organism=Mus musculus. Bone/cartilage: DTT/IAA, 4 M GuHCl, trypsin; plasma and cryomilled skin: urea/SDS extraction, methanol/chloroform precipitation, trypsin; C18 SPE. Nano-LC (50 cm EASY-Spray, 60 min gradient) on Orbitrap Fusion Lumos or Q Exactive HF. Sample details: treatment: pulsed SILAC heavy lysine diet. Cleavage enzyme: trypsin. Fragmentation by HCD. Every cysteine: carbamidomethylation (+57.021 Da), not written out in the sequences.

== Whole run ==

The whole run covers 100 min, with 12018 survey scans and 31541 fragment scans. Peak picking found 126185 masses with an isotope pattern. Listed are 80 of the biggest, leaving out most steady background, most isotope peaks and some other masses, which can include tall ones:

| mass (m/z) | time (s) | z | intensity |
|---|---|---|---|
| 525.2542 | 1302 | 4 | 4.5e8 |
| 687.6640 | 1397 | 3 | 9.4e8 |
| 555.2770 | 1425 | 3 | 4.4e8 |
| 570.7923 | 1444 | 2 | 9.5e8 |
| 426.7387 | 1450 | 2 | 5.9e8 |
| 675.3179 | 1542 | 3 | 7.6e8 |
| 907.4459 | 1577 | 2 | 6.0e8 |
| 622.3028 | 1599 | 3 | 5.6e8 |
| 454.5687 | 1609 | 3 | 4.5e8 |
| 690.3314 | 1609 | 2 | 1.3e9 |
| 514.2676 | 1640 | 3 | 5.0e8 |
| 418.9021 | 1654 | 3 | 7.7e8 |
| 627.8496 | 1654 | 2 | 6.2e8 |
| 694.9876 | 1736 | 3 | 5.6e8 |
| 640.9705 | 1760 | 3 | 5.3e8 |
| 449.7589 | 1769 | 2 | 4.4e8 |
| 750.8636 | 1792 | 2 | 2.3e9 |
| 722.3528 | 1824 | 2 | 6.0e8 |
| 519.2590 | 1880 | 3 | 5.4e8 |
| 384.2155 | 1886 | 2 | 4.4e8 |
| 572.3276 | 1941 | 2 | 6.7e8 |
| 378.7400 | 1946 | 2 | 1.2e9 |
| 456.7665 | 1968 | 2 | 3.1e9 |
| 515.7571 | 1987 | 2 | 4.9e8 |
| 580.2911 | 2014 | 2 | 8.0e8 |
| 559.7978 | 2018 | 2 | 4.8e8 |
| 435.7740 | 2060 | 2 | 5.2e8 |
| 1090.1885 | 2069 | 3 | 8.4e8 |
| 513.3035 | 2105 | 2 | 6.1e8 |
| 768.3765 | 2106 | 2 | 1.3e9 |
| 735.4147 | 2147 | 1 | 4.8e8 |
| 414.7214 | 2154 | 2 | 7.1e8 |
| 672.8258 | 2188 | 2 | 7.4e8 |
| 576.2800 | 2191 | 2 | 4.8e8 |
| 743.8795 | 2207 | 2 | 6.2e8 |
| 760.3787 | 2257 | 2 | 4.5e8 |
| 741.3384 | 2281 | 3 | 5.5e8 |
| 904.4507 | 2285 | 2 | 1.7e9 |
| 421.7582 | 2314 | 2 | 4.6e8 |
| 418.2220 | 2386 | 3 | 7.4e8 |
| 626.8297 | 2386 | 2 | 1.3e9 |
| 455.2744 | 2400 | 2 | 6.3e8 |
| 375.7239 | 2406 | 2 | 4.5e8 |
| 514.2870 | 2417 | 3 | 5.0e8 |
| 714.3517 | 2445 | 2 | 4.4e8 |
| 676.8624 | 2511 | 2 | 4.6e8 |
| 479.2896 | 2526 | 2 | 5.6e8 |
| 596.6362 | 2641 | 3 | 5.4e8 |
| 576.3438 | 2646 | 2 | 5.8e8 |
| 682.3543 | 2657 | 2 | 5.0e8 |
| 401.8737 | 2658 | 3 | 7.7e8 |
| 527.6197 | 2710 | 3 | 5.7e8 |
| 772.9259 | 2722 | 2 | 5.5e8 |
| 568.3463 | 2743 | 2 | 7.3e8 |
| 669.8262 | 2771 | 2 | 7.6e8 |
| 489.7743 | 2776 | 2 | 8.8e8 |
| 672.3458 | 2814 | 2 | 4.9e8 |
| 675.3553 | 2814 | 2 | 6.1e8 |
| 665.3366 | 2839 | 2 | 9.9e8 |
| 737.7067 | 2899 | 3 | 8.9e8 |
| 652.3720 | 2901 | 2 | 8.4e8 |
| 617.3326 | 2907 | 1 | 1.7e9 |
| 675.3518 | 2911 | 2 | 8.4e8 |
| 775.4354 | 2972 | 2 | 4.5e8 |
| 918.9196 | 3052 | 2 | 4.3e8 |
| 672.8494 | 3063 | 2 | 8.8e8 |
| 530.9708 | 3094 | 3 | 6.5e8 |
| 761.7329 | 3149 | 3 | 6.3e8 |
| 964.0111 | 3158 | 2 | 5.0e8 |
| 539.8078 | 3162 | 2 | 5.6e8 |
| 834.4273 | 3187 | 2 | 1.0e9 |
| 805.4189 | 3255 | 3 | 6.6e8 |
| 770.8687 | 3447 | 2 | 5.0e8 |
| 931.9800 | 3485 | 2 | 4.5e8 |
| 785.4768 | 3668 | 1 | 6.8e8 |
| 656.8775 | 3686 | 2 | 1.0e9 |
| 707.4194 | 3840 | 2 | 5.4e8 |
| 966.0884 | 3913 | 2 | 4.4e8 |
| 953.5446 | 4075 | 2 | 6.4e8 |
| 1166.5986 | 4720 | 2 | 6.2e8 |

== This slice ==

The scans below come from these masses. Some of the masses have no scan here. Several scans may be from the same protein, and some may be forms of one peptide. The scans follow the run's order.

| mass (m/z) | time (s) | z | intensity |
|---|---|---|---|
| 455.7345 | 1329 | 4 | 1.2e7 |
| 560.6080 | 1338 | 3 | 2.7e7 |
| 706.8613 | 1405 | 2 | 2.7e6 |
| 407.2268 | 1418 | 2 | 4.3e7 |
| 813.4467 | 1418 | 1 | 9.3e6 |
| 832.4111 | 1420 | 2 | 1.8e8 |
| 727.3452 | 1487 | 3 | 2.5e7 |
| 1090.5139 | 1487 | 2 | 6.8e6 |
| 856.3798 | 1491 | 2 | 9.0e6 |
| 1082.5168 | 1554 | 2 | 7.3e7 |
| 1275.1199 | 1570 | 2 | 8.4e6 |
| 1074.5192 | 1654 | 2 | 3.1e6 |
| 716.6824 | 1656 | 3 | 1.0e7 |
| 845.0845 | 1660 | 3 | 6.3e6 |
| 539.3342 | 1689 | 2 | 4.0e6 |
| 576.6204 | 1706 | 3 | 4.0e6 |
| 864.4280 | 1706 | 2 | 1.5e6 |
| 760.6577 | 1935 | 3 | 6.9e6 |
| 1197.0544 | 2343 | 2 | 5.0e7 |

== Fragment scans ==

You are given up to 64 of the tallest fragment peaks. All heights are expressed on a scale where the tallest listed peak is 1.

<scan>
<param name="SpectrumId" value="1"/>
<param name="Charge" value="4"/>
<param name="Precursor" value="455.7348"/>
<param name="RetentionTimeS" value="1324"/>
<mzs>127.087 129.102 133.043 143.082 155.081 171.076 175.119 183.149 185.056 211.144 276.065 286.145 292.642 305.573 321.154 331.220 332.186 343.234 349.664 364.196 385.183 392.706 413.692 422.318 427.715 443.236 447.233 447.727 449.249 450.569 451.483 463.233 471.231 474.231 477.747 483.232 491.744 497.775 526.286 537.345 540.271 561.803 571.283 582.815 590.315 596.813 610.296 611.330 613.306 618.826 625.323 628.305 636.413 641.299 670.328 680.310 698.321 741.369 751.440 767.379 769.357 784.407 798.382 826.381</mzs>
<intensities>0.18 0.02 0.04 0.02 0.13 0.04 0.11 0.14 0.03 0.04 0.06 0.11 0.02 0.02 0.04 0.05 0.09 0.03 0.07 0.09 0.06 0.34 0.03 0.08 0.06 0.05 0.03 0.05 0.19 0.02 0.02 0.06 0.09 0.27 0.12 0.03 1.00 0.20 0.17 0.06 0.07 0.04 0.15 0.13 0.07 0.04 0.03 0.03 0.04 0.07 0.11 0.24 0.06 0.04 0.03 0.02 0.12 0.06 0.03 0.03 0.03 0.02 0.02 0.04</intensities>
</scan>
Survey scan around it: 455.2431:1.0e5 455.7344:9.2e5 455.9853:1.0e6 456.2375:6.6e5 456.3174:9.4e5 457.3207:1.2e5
Identified fragments:
- 127.09: internal GP-CO
- 143.08: internal P[Oxidation]G-CO
- 155.08: internal GP
- 171.08: internal P[Oxidation]G
- 175.12: y1
- 183.15: internal PI-CO
- 211.14: internal PI
- 286.15: y5²⁺
- 427.72: b9²⁺
- 463.23: b10²⁺
- 474.23: y4
- 483.23: b11-NH3²⁺
- 491.74: b11²⁺
- 540.27: b12²⁺
- 571.28: y5
- 596.81: b13²⁺
- 625.32: b14²⁺
- 628.31: y6
ID: RGARGEP[Oxidation]GGAGPIGPP[Oxidation]GER
Estimated confidence: moderate, 65%
Alternatives: anything else, very weak, 35%

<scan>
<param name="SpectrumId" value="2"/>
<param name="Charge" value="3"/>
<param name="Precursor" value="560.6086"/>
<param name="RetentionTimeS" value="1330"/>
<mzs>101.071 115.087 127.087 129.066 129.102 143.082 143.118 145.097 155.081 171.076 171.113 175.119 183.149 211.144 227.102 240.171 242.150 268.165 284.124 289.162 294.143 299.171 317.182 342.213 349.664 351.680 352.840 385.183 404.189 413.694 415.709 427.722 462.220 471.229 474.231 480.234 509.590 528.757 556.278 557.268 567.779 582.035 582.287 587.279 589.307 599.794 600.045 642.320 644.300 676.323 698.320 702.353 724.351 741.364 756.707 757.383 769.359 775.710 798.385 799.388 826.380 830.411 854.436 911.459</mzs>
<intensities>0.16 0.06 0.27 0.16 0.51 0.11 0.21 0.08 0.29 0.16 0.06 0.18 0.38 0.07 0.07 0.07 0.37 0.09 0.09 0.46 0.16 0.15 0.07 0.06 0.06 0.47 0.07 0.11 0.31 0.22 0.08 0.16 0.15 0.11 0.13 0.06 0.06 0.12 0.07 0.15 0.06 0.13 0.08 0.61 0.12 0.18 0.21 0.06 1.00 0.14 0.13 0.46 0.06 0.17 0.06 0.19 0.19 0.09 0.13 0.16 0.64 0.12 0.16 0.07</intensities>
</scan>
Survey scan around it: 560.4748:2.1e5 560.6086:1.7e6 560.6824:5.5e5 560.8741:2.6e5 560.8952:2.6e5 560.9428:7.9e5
Identified fragments:
- 101.07: a2
- 127.09: internal GP-CO
- 129.07: b2
- 143.08: internal P[Oxidation]G-CO
- 143.12: internal IG-CO
- 155.08: internal GP
- 171.08: internal P[Oxidation]G
- 171.11: internal IG
- 175.12: y1
- 183.15: internal PI-CO
- 211.14: internal PI
- 227.10: internal P[Oxidation]P[Oxidation]
- 268.17: internal GPI
- 284.12: internal GP[Oxidation]P[Oxidation]
- 294.14: y5²⁺
- 349.66: b8²⁺
- 385.18: b9²⁺
- 413.69: b10²⁺
- 427.72: y8²⁺
- 462.22: b11²⁺
- 471.23: b5
- 474.23: y4
- 587.28: y5
- 644.30: y6
- 698.32: b8
- 741.36: a9
- 757.38: y7
- 769.36: b9
- 798.39: a10
- 826.38: b10
- 854.44: y8
- 911.46: y9
ID: GARGEP[Oxidation]GGAGPIGP[Oxidation]P[Oxidation]GER
Estimated confidence: moderate, 70%
Alternatives: anything else, very weak, 30%

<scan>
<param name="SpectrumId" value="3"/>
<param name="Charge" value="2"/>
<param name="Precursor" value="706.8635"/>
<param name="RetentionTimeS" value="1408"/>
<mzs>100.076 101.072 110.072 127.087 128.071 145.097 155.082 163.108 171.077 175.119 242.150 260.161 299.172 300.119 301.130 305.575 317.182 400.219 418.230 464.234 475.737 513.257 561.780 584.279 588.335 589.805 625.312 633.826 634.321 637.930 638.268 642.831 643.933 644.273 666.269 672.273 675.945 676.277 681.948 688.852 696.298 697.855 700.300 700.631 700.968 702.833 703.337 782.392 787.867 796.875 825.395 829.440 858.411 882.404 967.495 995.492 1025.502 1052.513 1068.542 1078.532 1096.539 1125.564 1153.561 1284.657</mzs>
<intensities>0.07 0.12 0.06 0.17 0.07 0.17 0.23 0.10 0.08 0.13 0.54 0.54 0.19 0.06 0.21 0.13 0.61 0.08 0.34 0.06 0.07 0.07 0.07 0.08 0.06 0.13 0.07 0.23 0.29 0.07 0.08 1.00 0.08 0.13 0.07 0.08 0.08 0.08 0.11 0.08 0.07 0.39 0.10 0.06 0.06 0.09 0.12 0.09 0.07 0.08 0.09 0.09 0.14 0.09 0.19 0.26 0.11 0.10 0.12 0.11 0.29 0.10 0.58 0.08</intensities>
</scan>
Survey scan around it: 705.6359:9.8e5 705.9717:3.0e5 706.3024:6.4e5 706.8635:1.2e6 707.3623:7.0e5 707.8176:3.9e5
Identified fragments:
- 101.07: a2
- 127.09: internal GP-CO
- 155.08: internal GP
- 171.08: internal P[Oxidation]G
- 242.15: y2-H2O
- 260.16: y2
- 299.17: y3-H2O
- 300.12: internal P[Oxidation]GE
- 317.18: y3
- 400.22: y4-H2O
- 418.23: y4
- 584.28: b6
- 588.34: y6
- 634.32: y13-NH3²⁺
- 642.83: y13²⁺
- 697.86: prec-H2O²⁺
- 829.44: y9
- 882.40: b10
- 967.50: a11
- 995.49: b11
- 1068.54: a12
- 1078.53: b12-H2O
- 1096.54: b12
- 1125.56: a13
- 1153.56: b13
- 1284.66: y13
ID: GAP[Oxidation]GERGPSGLTGP[Oxidation]K
Estimated confidence: moderate, 70%
Alternatives: anything else, very weak, 30%

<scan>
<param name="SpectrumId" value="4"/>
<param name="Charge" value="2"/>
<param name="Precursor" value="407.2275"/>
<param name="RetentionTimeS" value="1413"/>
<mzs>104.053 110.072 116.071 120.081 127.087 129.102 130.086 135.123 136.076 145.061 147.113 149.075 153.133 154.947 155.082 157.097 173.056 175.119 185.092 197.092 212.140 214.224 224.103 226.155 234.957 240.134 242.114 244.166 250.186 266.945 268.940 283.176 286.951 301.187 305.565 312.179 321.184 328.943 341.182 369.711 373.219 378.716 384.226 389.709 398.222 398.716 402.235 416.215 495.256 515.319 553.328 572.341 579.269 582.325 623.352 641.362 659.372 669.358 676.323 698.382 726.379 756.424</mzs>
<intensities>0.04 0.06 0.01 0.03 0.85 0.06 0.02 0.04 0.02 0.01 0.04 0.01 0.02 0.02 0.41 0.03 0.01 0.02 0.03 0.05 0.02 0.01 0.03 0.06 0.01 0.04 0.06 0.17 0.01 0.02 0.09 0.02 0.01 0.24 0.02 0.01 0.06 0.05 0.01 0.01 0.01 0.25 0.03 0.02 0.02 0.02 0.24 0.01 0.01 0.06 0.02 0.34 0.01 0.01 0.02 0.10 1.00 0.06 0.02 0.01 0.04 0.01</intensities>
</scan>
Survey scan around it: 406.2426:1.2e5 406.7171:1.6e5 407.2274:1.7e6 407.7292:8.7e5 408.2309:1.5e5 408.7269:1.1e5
Identified fragments:
- 127.09: a2
- 129.10: y1-H2O
- 130.09: y1-NH3
- 145.06: internal SG
- 147.11: y1
- 155.08: b2
- 157.10: internal PS-CO
- 185.09: internal PS
- 224.10: b3-H2O
- 226.16: y2-H2O
- 242.11: b3
- 244.17: y2
- 283.18: y3-H2O
- 301.19: y3
- 321.18: y7-H2O²⁺
- 369.71: y8-H2O²⁺
- 378.72: y8²⁺
- 384.23: y4-H2O
- 398.22: prec-H2O²⁺
- 398.72: prec-NH3²⁺
- 402.24: y4
- 495.26: b6-H2O
- 515.32: y5
- 572.34: y6
- 641.36: y7-H2O
- 659.37: y7
- 756.42: y8
ID: GPSGLTGPK
Estimated confidence: very strong, 99%

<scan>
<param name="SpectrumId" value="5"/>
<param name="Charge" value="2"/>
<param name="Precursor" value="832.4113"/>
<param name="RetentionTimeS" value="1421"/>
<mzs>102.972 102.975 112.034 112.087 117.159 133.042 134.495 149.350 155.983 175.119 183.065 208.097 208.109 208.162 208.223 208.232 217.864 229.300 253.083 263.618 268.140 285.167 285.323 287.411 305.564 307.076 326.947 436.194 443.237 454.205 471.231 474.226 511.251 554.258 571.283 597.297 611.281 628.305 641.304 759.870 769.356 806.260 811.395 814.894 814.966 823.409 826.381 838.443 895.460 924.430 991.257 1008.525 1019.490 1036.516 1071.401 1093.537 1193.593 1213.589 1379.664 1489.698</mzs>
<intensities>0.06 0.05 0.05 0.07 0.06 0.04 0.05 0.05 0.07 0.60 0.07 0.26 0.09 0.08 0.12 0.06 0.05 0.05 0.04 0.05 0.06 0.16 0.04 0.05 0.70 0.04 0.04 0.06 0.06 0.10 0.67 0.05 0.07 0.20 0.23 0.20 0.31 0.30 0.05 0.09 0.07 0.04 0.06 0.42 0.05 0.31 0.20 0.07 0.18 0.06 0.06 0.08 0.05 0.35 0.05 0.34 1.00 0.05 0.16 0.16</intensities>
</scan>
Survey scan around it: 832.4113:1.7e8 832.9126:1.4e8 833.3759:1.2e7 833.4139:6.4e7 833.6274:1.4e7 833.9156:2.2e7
Identified fragments:
- 112.09: immonium R-NH3
- 175.12: y1
- 268.14: b3-NH3
- 285.17: b3
- 443.24: a5
- 454.21: b5-NH3
- 471.23: b5
- 474.23: y4
- 554.26: y5-NH3
- 571.28: y5
- 597.30: y13²⁺
- 611.28: y6-NH3
- 628.31: y6
- 641.30: b7
- 759.87: y16-NH3²⁺
- 769.36: b9
- 823.41: prec-H2O²⁺
- 826.38: b10
- 838.44: y8
- 895.46: y9
- 1008.53: a12
- 1019.49: b12-NH3
- 1036.52: b12
- 1093.54: b13
- 1193.59: y13
- 1379.66: y15
- 1489.70: b17
ID: GARGEP[Oxidation]GGAGPIGPP[Oxidation]GER
Estimated confidence: moderate, 70%
Alternatives: anything else, very weak, 30%

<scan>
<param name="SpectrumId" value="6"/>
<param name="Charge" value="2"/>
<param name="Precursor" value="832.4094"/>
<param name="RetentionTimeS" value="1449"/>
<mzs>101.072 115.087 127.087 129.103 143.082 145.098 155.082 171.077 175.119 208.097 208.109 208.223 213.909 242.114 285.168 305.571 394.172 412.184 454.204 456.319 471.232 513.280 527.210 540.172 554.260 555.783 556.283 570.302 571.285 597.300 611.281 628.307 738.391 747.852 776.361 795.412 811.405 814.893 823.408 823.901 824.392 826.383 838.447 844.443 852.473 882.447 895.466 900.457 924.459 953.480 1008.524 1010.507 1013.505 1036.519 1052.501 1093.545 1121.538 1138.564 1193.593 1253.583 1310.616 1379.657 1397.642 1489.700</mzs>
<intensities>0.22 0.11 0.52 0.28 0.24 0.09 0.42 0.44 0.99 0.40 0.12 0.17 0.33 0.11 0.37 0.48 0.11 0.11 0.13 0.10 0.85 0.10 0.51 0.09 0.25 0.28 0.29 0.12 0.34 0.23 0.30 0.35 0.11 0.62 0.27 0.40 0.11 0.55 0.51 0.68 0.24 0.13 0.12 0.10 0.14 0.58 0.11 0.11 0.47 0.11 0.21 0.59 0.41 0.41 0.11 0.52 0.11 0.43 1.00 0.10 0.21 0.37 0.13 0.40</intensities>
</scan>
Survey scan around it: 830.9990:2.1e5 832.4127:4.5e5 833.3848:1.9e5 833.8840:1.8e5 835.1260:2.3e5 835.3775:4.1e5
Identified fragments:
- 101.07: a2
- 127.09: internal GP-CO
- 143.08: internal P[Oxidation]G-CO
- 155.08: internal GP
- 171.08: internal P[Oxidation]G
- 175.12: y1
- 285.17: b3
- 454.20: b5-NH3
- 471.23: b5
- 554.26: y5-NH3
- 571.29: y5
- 597.30: y13²⁺
- 611.28: y6-NH3
- 628.31: y6
- 823.41: prec-H2O²⁺
- 823.90: prec-NH3²⁺
- 824.39: prec-NH3²⁺ iso1
- 826.38: b10
- 838.45: y8
- 895.47: y9
- 1008.52: a12
- 1036.52: b12
- 1093.55: b13
- 1193.59: y13
- 1379.66: y15
- 1489.70: b17
ID: GARGEP[Oxidation]GGAGPIGPP[Oxidation]GER
Estimated confidence: very weak, 35%
Alternatives: anything else, moderate, 65%

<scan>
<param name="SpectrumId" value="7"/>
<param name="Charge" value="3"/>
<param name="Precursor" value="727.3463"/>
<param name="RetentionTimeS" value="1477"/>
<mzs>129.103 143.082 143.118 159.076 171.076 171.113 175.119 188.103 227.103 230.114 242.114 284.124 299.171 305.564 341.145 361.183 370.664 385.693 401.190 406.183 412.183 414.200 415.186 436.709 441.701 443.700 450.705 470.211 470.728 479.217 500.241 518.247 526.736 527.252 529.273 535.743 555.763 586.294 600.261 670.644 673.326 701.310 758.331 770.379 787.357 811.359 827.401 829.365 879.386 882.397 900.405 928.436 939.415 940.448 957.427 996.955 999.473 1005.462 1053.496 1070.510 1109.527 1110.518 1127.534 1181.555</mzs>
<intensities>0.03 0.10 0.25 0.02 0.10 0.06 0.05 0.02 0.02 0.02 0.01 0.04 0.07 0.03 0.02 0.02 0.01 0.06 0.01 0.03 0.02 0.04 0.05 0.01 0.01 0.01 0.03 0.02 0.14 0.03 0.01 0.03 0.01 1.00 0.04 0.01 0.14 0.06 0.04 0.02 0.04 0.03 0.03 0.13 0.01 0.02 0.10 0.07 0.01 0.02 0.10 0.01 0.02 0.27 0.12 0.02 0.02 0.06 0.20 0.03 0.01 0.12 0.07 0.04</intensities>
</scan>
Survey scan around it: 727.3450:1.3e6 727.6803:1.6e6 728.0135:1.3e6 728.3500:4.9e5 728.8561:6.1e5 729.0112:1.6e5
Identified fragments:
- 143.08: internal AA
- 143.12: a2
- 159.08: internal TG
- 171.08: internal P[Oxidation]G
- 171.11: b2
- 175.12: y1
- 227.10: internal P[Oxidation]P[Oxidation]
- 230.11: internal TGA
- 242.11: internal AGP[Oxidation]
- 284.12: internal GP[Oxidation]P[Oxidation]
- 299.17: internal P[Oxidation]GK
- 341.15: internal GP[Oxidation]P[Oxidation]G
- 361.18: y3
- 412.18: internal P[Oxidation]GPSG
- 414.20: y9²⁺
- 470.73: y10²⁺
- 500.24: b11²⁺
- 518.25: y11-H2O²⁺
- 527.25: y11²⁺
- 529.27: y5
- 555.76: y12²⁺
- 586.29: y6
- 600.26: internal P[Oxidation]GKDGE
- 670.64: y22³⁺
- 673.33: y7
- 827.40: y9
- 928.44: b10
- 940.45: y10
- 996.96: y22-NH3²⁺
- 999.47: b11
- 1005.46: y22²⁺
- 1053.50: y11
- 1070.51: b12
- 1109.53: b13-H2O
- 1110.52: y12
- 1127.53: b13
- 1181.56: y13
ID: GLP[Oxidation]GKDGETGAAGP[Oxidation]P[Oxidation]GPSGPAGER
Estimated confidence: weak, 60%
Alternatives: anything else, weak, 40%

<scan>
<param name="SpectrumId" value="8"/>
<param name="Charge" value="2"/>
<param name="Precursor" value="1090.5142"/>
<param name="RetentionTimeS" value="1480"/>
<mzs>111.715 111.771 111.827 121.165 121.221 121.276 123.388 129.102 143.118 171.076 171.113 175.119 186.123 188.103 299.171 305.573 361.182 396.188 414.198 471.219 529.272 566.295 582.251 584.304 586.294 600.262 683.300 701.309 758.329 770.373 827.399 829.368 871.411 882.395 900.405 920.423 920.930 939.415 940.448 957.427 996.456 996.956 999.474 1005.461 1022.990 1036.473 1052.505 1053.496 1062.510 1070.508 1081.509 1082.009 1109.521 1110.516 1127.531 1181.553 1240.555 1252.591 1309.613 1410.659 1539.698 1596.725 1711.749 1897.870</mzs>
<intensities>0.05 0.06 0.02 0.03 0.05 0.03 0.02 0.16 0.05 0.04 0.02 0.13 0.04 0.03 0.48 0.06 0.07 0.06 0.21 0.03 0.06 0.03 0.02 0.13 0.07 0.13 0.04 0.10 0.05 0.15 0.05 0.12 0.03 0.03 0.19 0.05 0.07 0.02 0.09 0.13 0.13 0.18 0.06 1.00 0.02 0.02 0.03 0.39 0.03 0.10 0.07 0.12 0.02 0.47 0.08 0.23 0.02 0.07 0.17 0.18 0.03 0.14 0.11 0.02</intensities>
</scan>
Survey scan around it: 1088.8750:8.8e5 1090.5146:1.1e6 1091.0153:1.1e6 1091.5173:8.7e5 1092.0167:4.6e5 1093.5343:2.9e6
Identified fragments:
- 143.12: a2
- 171.08: internal P[Oxidation]G
- 171.11: b2
- 175.12: y1
- 186.12: internal GK
- 299.17: internal P[Oxidation]GK
- 361.18: y3
- 414.20: internal P[Oxidation]GKD
- 471.22: internal P[Oxidation]GKDG
- 529.27: y5
- 566.30: b6-H2O
- 584.30: b6
- 586.29: y6
- 600.26: internal P[Oxidation]GKDGE
- 770.37: b8
- 827.40: y9
- 871.41: b9
- 920.42: y20²⁺
- 920.93: y20²⁺ iso1
- 940.45: y10
- 996.46: y22-H2O²⁺
- 996.96: y22-NH3²⁺
- 999.47: b11
- 1005.46: y22²⁺
- 1036.47: y11-NH3
- 1052.51: b12-H2O
- 1053.50: y11
- 1070.51: b12
- 1081.51: prec-H2O²⁺
- 1082.01: prec-NH3²⁺
- 1109.52: b13-H2O
- 1110.52: y12
- 1127.53: b13
- 1181.55: y13
- 1252.59: y14
- 1309.61: y15
- 1410.66: b16
- 1539.70: y17
- 1596.73: y18
- 1711.75: y19
ID: GLP[Oxidation]GKDGETGAAGP[Oxidation]P[Oxidation]GPSGPAGER
Estimated confidence: moderate, 75%
Alternatives: anything else, very weak, 25%

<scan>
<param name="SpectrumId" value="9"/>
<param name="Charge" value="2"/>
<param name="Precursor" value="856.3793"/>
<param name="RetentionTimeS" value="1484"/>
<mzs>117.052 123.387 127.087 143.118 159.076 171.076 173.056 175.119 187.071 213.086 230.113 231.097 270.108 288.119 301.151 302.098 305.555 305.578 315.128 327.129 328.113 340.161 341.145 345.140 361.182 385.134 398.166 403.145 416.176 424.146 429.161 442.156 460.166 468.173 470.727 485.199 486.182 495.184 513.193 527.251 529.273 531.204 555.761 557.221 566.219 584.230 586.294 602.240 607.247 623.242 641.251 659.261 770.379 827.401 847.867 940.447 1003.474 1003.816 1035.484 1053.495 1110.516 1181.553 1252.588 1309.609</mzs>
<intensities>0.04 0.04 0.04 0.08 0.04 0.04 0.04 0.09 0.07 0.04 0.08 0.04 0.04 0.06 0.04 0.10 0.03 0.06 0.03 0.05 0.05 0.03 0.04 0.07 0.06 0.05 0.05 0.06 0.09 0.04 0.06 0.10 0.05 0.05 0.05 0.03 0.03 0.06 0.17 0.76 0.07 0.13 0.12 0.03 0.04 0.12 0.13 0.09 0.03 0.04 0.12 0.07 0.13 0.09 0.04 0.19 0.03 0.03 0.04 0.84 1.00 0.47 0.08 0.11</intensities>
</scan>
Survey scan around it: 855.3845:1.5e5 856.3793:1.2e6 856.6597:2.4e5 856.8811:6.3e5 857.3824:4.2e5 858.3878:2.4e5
Identified fragments:
- 159.08: internal TG
- 171.08: internal GP[Oxidation]
- 173.06: b2
- 175.12: y1
- 187.07: internal GE
- 213.09: internal ET-H2O
- 230.11: internal TGA
- 231.10: internal ET
- 270.11: internal GET-H2O
- 288.12: internal GET
- 301.15: internal TGAA
- 302.10: b3
- 341.15: internal GP[Oxidation]P[Oxidation]G
- 345.14: internal GETG
- 361.18: y3
- 385.13: b4-H2O
- 403.15: b4
- 442.16: b5-H2O
- 460.17: b5
- 470.73: y10²⁺
- 513.19: b6-H2O
- 527.25: y11²⁺
- 529.27: y5
- 531.20: b6
- 555.76: y12²⁺
- 584.23: b7-H2O
- 586.29: y6
- 602.24: b7
- 641.25: b8-H2O
- 659.26: b8
- 770.38: y8
- 827.40: y9
- 847.87: prec-NH3²⁺
- 940.45: y10
- 1035.48: y11-H2O
- 1053.50: y11
- 1110.52: y12
- 1181.55: y13
- 1252.59: y14
- 1309.61: y15
ID: DGETGAAGP[Oxidation]P[Oxidation]GPSGPAGER
Estimated confidence: strong, 90%

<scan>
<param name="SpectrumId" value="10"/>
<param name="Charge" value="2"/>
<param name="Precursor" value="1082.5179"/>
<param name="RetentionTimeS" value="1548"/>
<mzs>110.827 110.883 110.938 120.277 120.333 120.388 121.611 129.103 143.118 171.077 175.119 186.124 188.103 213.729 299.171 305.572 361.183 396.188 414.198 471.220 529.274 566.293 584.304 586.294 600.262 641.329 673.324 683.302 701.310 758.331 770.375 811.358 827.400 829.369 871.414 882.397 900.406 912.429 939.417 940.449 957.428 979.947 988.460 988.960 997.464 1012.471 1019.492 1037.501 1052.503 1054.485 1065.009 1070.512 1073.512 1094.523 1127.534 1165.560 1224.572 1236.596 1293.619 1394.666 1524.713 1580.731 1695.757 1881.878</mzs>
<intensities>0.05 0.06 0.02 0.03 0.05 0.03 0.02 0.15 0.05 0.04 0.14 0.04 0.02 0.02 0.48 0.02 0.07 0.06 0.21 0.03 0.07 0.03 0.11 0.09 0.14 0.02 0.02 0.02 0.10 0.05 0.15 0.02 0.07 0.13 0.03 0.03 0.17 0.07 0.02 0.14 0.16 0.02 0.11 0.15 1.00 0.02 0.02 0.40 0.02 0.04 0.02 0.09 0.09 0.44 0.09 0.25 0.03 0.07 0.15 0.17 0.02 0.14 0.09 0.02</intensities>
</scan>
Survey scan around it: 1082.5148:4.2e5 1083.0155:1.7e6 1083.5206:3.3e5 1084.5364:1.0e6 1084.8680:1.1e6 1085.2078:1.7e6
Compared with scan 9, this peptide measures about 452.28 Da heavier. Recurring here: scan 9's y1, y3, y5, y6, y9 and y10.
Identified fragments:
- 143.12: a2
- 171.08: internal P[Oxidation]G
- 175.12: y1
- 186.12: internal GK
- 299.17: internal P[Oxidation]GK
- 361.18: y3
- 414.20: internal P[Oxidation]GKD
- 471.22: internal P[Oxidation]GKDG
- 529.27: y5
- 566.29: b6-H2O
- 584.30: b6
- 586.29: y6
- 600.26: internal P[Oxidation]GKDGE
- 641.33: b7
- 673.32: y7
- 770.38: b8
- 827.40: y9
- 871.41: b9
- 912.43: y20²⁺
- 940.45: y10
- 988.46: y22-H2O²⁺
- 988.96: y22-NH3²⁺
- 997.46: y22²⁺
- 1019.49: y11-H2O
- 1037.50: y11
- 1052.50: b12-H2O
- 1070.51: b12
- 1073.51: prec-H2O²⁺
- 1094.52: y12
- 1127.53: b13
- 1165.56: y13
- 1236.60: y14
- 1293.62: y15
- 1394.67: b16
- 1580.73: y18
- 1695.76: y19
ID: GLP[Oxidation]GKDGETGAAGPP[Oxidation]GPSGPAGER
Estimated confidence: moderate, 75%
Alternatives: anything else, very weak, 25%

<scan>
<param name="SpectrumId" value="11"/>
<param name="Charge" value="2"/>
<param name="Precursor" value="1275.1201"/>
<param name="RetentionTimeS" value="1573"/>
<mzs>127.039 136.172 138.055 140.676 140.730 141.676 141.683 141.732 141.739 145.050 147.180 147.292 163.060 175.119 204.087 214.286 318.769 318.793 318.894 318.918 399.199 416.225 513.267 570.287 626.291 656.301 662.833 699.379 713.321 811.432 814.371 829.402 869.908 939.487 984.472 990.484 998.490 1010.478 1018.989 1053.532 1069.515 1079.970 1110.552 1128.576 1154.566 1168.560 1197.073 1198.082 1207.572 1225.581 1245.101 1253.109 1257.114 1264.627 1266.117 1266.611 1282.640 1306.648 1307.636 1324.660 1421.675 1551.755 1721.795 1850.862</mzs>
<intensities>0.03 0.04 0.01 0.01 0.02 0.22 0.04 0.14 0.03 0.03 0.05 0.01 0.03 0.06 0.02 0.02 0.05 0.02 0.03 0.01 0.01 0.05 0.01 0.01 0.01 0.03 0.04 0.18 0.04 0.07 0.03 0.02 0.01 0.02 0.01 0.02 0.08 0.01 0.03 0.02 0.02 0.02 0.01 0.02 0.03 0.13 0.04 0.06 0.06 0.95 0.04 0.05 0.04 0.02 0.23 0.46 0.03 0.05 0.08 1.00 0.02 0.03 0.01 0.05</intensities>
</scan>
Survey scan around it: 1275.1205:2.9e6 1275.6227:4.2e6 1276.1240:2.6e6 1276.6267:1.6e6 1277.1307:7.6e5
Identified fragments:
- 175.12: y1
- 399.20: y4-NH3
- 416.23: y4
- 513.27: b6
- 570.29: b7
- 626.29: internal P[Oxidation]GRP[Oxidation]GE
- 662.83: y13²⁺
- 699.38: y7
- 811.43: b9
- 869.91: y18²⁺
- 939.49: b11
- 990.48: y20²⁺
- 998.49: y10
- 1010.48: y21-NH3²⁺
- 1018.99: y21²⁺
- 1053.53: b12
- 1069.52: y22²⁺
- 1110.55: b13
- 1198.08: y25²⁺
- 1207.57: b14-H2O
- 1225.58: b14
- 1266.12: prec-H2O²⁺
- 1266.61: prec-NH3²⁺
- 1306.65: y13-H2O
- 1307.64: y13-NH3
- 1324.66: y13
- 1421.68: y14-H2O
- 1551.76: b17
- 1850.86: b20
ID: GPSGLTGP[Oxidation]KGANGDP[Oxidation]GRP[Oxidation]GEP[Oxidation]GLP[Oxidation]GAR
Estimated confidence: moderate, 75%
Alternatives: anything else, very weak, 25%

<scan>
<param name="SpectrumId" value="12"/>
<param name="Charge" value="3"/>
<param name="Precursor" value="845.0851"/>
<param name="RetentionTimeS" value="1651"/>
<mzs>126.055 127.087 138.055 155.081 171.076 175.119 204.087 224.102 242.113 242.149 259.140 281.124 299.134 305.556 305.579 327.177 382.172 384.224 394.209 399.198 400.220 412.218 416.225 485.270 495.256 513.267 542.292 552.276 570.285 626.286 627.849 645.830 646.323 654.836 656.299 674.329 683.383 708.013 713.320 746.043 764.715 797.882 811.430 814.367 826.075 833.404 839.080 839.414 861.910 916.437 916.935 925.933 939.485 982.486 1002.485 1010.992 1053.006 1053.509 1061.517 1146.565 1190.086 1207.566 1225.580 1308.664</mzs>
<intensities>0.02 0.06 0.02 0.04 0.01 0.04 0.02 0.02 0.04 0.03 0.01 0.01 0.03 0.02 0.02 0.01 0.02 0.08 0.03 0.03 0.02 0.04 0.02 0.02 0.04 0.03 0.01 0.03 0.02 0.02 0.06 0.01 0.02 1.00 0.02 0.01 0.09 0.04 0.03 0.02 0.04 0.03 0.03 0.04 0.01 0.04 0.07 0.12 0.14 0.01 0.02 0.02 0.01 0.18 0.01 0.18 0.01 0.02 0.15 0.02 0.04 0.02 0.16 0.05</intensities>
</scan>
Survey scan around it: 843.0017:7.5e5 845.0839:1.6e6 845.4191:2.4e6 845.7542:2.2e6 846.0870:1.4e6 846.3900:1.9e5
Identified fragments:
- 127.09: a2
- 155.08: b2
- 171.08: internal GP[Oxidation]
- 175.12: y1
- 224.10: b3-H2O
- 242.11: b3
- 242.15: internal P[Oxidation]K
- 281.12: b4-H2O
- 299.13: b4
- 327.18: internal P[Oxidation]GR
- 384.22: a5
- 394.21: b5-H2O
- 399.20: y4-NH3
- 400.22: internal TGP[Oxidation]K
- 412.22: b5
- 416.23: y4
- 485.27: a6
- 495.26: b6-H2O
- 513.27: b6
- 542.29: a7
- 552.28: b7-H2O
- 570.29: b7
- 626.29: internal P[Oxidation]GRP[Oxidation]GE
- 645.83: y13-H2O²⁺
- 646.32: y13-NH3²⁺
- 654.84: y13²⁺
- 683.38: y7
- 764.72: y24³⁺
- 797.88: y16²⁺
- 811.43: b9
- 826.08: y26³⁺
- 833.40: y17²⁺
- 839.08: prec-H2O³⁺
- 839.41: prec-NH3³⁺
- 861.91: y18²⁺
- 916.94: b20-H2O²⁺
- 925.93: b20²⁺
- 939.49: b11
- 982.49: y10
- 1002.49: y21-NH3²⁺
- 1010.99: y21²⁺
- 1053.01: y22-NH3²⁺
- 1053.51: y22-NH3²⁺ iso1
- 1061.52: y22²⁺
- 1146.57: y24²⁺
- 1190.09: y25²⁺
- 1207.57: b14-H2O
- 1225.58: b14
- 1308.66: y13
ID: GPSGLTGP[Oxidation]KGANGDP[Oxidation]GRP[Oxidation]GEPGLP[Oxidation]GAR
Estimated confidence: moderate, 70%
Alternatives: anything else, very weak, 30%

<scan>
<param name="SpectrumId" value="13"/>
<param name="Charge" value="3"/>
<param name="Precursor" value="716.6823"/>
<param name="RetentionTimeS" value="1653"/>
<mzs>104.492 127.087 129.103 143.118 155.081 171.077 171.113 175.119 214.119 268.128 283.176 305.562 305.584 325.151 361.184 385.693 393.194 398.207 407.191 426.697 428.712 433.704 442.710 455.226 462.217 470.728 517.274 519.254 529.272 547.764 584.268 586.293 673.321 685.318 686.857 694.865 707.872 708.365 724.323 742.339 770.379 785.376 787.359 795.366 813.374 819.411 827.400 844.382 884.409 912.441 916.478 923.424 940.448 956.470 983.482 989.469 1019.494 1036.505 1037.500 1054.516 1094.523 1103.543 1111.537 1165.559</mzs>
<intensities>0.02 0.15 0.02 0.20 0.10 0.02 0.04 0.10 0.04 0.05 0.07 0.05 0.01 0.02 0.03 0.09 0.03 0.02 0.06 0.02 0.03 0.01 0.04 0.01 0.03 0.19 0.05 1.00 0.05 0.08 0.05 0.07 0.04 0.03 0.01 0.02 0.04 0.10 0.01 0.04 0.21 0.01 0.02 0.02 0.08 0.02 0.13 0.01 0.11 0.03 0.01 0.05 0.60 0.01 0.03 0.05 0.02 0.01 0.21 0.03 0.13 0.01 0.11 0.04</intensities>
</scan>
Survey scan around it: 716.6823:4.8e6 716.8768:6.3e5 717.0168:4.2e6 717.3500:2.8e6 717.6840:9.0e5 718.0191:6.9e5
Relative to scan 9, the neutral mass is about 436.28 Da heavier. Shared peaks include scan 9's y1, y3, y5, y6, y8, y9, y10 and y10²⁺.
Identified fragments:
- 127.09: internal PG-CO
- 143.12: a2
- 155.08: internal PG
- 171.08: internal P[Oxidation]G
- 171.11: b2
- 175.12: y1
- 268.13: internal GPP[Oxidation]
- 283.18: internal PGK
- 325.15: internal GPP[Oxidation]G
- 361.18: y3
- 385.69: y8²⁺
- 398.21: internal PGKD
- 455.23: internal PGKDG
- 462.22: y10-NH3²⁺
- 470.73: y10²⁺
- 519.25: y11²⁺
- 529.27: y5
- 547.76: y12²⁺
- 584.27: internal PGKDGE
- 586.29: y6
- 673.32: y7
- 770.38: y8
- 827.40: y9
- 912.44: b10
- 923.42: y10-NH3
- 940.45: y10
- 983.48: b11
- 989.47: y22²⁺
- 1019.49: y11-H2O
- 1036.51: b12-H2O
- 1037.50: y11
- 1054.52: b12
- 1094.52: y12
- 1111.54: b13
- 1165.56: y13
ID: GLPGKDGETGAAGPP[Oxidation]GPSGPAGER
Estimated confidence: strong, 90%

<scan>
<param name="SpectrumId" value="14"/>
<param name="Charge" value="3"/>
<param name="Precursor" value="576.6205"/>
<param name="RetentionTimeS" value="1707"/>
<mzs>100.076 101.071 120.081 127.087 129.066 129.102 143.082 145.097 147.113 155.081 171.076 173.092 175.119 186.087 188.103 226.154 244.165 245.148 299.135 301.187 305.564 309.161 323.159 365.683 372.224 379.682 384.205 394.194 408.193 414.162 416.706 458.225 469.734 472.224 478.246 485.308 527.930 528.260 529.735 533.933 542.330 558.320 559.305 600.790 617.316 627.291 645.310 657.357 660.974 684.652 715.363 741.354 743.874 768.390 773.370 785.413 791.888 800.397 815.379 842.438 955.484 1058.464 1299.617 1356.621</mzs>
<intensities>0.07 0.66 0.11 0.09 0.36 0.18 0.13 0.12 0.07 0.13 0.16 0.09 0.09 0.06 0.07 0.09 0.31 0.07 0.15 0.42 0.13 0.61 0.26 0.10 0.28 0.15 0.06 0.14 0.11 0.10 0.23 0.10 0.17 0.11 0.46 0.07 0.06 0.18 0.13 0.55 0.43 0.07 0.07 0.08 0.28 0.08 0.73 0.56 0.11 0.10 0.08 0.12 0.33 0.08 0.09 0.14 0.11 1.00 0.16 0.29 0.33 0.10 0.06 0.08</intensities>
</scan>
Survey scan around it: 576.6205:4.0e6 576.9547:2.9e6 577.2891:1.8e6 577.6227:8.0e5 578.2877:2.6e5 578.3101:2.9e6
Identified fragments:
- 101.07: a2
- 120.08: immonium F
- 127.09: internal GP-CO
- 129.07: b2
- 129.10: y1-H2O
- 143.08: internal P[Oxidation]G-CO
- 147.11: y1
- 155.08: internal GP
- 171.08: internal P[Oxidation]G
- 186.09: internal GQ
- 226.15: y2-H2O
- 244.17: y2
- 299.14: b4
- 301.19: y3
- 372.22: y4
- 384.21: y8-H2O²⁺
- 414.16: internal P[Oxidation]GQD
- 469.73: y10-NH3²⁺
- 472.22: b10²⁺
- 478.25: y10²⁺
- 485.31: y5
- 533.93: y16³⁺
- 542.33: y6
- 645.31: internal P[Oxidation]GNRGF
- 657.36: y7
- 715.36: y14²⁺
- 743.87: y15²⁺
- 768.39: y8-NH3
- 773.37: b8
- 785.41: y8
- 791.89: y16-NH3²⁺
- 800.40: y16²⁺
- 842.44: y9
- 955.48: y10
- 1356.62: b14
ID: GAP[Oxidation]GNRGFP[Oxidation]GQDGLAGPK
Estimated confidence: strong, 90%

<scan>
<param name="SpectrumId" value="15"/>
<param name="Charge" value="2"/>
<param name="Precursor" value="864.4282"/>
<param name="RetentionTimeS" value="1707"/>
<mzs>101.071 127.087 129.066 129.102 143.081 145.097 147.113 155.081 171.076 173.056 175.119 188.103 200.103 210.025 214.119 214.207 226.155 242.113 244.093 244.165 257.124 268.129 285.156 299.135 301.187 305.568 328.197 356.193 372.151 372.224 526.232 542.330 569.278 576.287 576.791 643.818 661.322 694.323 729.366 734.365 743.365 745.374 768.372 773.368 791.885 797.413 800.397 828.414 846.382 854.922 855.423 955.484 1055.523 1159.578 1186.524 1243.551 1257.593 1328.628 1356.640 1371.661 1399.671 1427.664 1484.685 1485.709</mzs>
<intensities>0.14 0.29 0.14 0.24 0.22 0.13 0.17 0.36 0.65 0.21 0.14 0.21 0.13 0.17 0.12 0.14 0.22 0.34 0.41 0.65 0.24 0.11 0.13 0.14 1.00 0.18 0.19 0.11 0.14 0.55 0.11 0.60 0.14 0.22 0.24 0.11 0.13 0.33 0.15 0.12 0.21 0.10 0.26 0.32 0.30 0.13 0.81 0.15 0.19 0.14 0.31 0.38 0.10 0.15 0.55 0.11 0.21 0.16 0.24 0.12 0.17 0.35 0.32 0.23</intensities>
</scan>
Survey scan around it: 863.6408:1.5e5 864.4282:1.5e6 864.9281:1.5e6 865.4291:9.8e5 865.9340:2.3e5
Same neutral mass as scan 14, in a different charge state and at about the same time. Shared peaks include that scan's b14, y1, y2, y3, y4, y6, y10 and y16²⁺.
Identified fragments:
- 101.07: a2
- 127.09: internal GP-CO
- 129.07: b2
- 129.10: y1-H2O
- 143.08: internal P[Oxidation]G-CO
- 147.11: y1
- 155.08: internal GP
- 171.08: internal P[Oxidation]G
- 173.06: internal DG
- 214.12: a3
- 226.16: y2-H2O
- 242.11: b3
- 244.09: internal QD
- 244.17: y2
- 299.14: b4
- 301.19: y3
- 372.22: y4
- 542.33: y6
- 569.28: b6
- 745.37: a8
- 773.37: b8
- 791.89: y16-NH3²⁺
- 800.40: y16²⁺
- 855.42: prec-H2O²⁺
- 955.48: y10
- 1159.58: y12
- 1186.52: b12
- 1243.55: b13
- 1328.63: a14
- 1356.64: b14
- 1399.67: a15
- 1427.66: b15
- 1484.69: b16
- 1485.71: b16 iso1
ID: GAP[Oxidation]GNRGFP[Oxidation]GQDGLAGPK
Estimated confidence: moderate, 70%
Alternatives: anything else, very weak, 30%

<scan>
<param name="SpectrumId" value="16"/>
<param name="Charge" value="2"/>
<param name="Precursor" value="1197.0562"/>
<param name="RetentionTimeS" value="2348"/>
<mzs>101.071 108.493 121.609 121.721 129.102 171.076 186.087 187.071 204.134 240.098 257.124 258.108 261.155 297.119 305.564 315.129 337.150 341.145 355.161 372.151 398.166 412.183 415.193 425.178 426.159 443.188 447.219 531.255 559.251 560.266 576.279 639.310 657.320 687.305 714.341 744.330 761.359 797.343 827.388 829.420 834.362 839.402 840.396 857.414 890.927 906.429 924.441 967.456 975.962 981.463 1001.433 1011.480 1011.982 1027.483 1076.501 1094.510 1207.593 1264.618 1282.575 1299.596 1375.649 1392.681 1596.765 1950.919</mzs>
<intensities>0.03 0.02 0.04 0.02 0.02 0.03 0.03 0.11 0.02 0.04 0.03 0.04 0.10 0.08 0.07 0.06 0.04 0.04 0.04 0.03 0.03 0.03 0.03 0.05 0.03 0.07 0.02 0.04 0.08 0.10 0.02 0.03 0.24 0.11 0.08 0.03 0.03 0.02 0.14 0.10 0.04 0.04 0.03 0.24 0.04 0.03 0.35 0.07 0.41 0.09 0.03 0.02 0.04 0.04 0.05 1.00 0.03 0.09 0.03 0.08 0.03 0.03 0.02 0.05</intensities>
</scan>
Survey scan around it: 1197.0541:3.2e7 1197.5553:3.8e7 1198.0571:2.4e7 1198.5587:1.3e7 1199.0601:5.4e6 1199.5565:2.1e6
Identified fragments:
- 101.07: immonium Q
- 129.10: y1-H2O
- 171.08: internal P[Oxidation]G
- 186.09: internal QG
- 187.07: b2
- 204.13: y2
- 240.10: internal EQ-H2O
- 257.12: internal QGA
- 258.11: internal EQ
- 261.16: y3
- 297.12: b3-H2O
- 315.13: b3
- 355.16: internal P[Oxidation]GPS
- 372.15: b4
- 412.18: internal P[Oxidation]GPSG
- 415.19: a5
- 425.18: b5-H2O
- 426.16: b5-NH3
- 443.19: b5
- 447.22: y5
- 559.25: internal P[Oxidation]GPSGF
- 560.27: y6
- 639.31: y7-H2O
- 657.32: y7
- 714.34: y8
- 797.34: b9
- 827.39: y9
- 890.93: y19²⁺
- 906.43: y10-H2O
- 924.44: y10
- 967.46: y21-NH3²⁺
- 975.96: y21²⁺
- 981.46: y11
- 1001.43: b11
- 1011.48: y22²⁺
- 1011.98: y22²⁺ iso1
- 1076.50: y12-H2O
- 1094.51: y12
- 1207.59: y13
- 1264.62: y14
- 1282.58: b14-NH3
- 1299.60: b14
- 1375.65: y15-NH3
- 1392.68: y15
- 1596.77: y17
- 1950.92: y21
ID: GEQGAP[Oxidation]GPSGFQGLP[Oxidation]GPP[Oxidation]GPP[Oxidation]GEGGK
Estimated confidence: moderate, 70%
Alternatives: anything else, very weak, 30%

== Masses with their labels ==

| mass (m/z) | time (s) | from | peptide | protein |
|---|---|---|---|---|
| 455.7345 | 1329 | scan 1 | RGARGEP[Oxidation]GGAGPIGPP[Oxidation]GER (uncertain) | Col2a1, if the peptide is right |
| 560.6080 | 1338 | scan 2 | GARGEP[Oxidation]GGAGPIGP[Oxidation]P[Oxidation]GER (uncertain) | Col2a1, if the peptide is right |
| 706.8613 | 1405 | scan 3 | GAP[Oxidation]GERGPSGLTGP[Oxidation]K (uncertain) | Col2a1, if the peptide is right |
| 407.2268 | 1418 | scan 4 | GPSGLTGPK | Col2a1 |
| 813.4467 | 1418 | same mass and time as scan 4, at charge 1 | GPSGLTGPK | Col2a1 |
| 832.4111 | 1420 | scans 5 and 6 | GARGEP[Oxidation]GGAGPIGPP[Oxidation]GER (uncertain) | Col2a1, if the peptide is right |
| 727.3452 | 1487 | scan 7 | GLP[Oxidation]GKDGETGAAGP[Oxidation]P[Oxidation]GPSGPAGER (uncertain) | Col2a1, if the peptide is right |
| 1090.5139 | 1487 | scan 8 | GLP[Oxidation]GKDGETGAAGP[Oxidation]P[Oxidation]GPSGPAGER (uncertain) | Col2a1, if the peptide is right |
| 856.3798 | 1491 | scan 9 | DGETGAAGP[Oxidation]P[Oxidation]GPSGPAGER | Col2a1 |
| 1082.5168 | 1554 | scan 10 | GLP[Oxidation]GKDGETGAAGPP[Oxidation]GPSGPAGER (uncertain) | Col2a1, if the peptide is right |
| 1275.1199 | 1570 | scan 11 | GPSGLTGP[Oxidation]KGANGDP[Oxidation]GRP[Oxidation]GEP[Oxidation]GLP[Oxidation]GAR (uncertain) | Col2a1, if the peptide is right |
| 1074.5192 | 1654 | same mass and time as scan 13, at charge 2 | GLPGKDGETGAAGPP[Oxidation]GPSGPAGER | Col2a1 |
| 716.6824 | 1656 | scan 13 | GLPGKDGETGAAGPP[Oxidation]GPSGPAGER | Col2a1 |
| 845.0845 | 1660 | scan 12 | GPSGLTGP[Oxidation]KGANGDP[Oxidation]GRP[Oxidation]GEPGLP[Oxidation]GAR (uncertain) | Col2a1, if the peptide is right |
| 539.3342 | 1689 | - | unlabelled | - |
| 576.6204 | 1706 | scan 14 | GAP[Oxidation]GNRGFP[Oxidation]GQDGLAGPK | Col2a1 |
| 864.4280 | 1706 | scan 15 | GAP[Oxidation]GNRGFP[Oxidation]GQDGLAGPK (uncertain) | Col2a1, if the peptide is right |
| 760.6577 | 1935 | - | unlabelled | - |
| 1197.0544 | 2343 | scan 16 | GEQGAP[Oxidation]GPSGFQGLP[Oxidation]GPP[Oxidation]GPP[Oxidation]GEGGK (uncertain) | Col2a1, if the peptide is right |

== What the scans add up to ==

- Scans 4, 9, 13 and 14: 4 peptides of Collagen alpha-1(II) chain (Col2a1, P28481). These scans cover residues 510-527, 534-542 and 630-653 of its 1487 residues. Scans 1, 2, 3, 5, 6, 7, 8, 10, 11, 12, 15 and 16 may belong here too.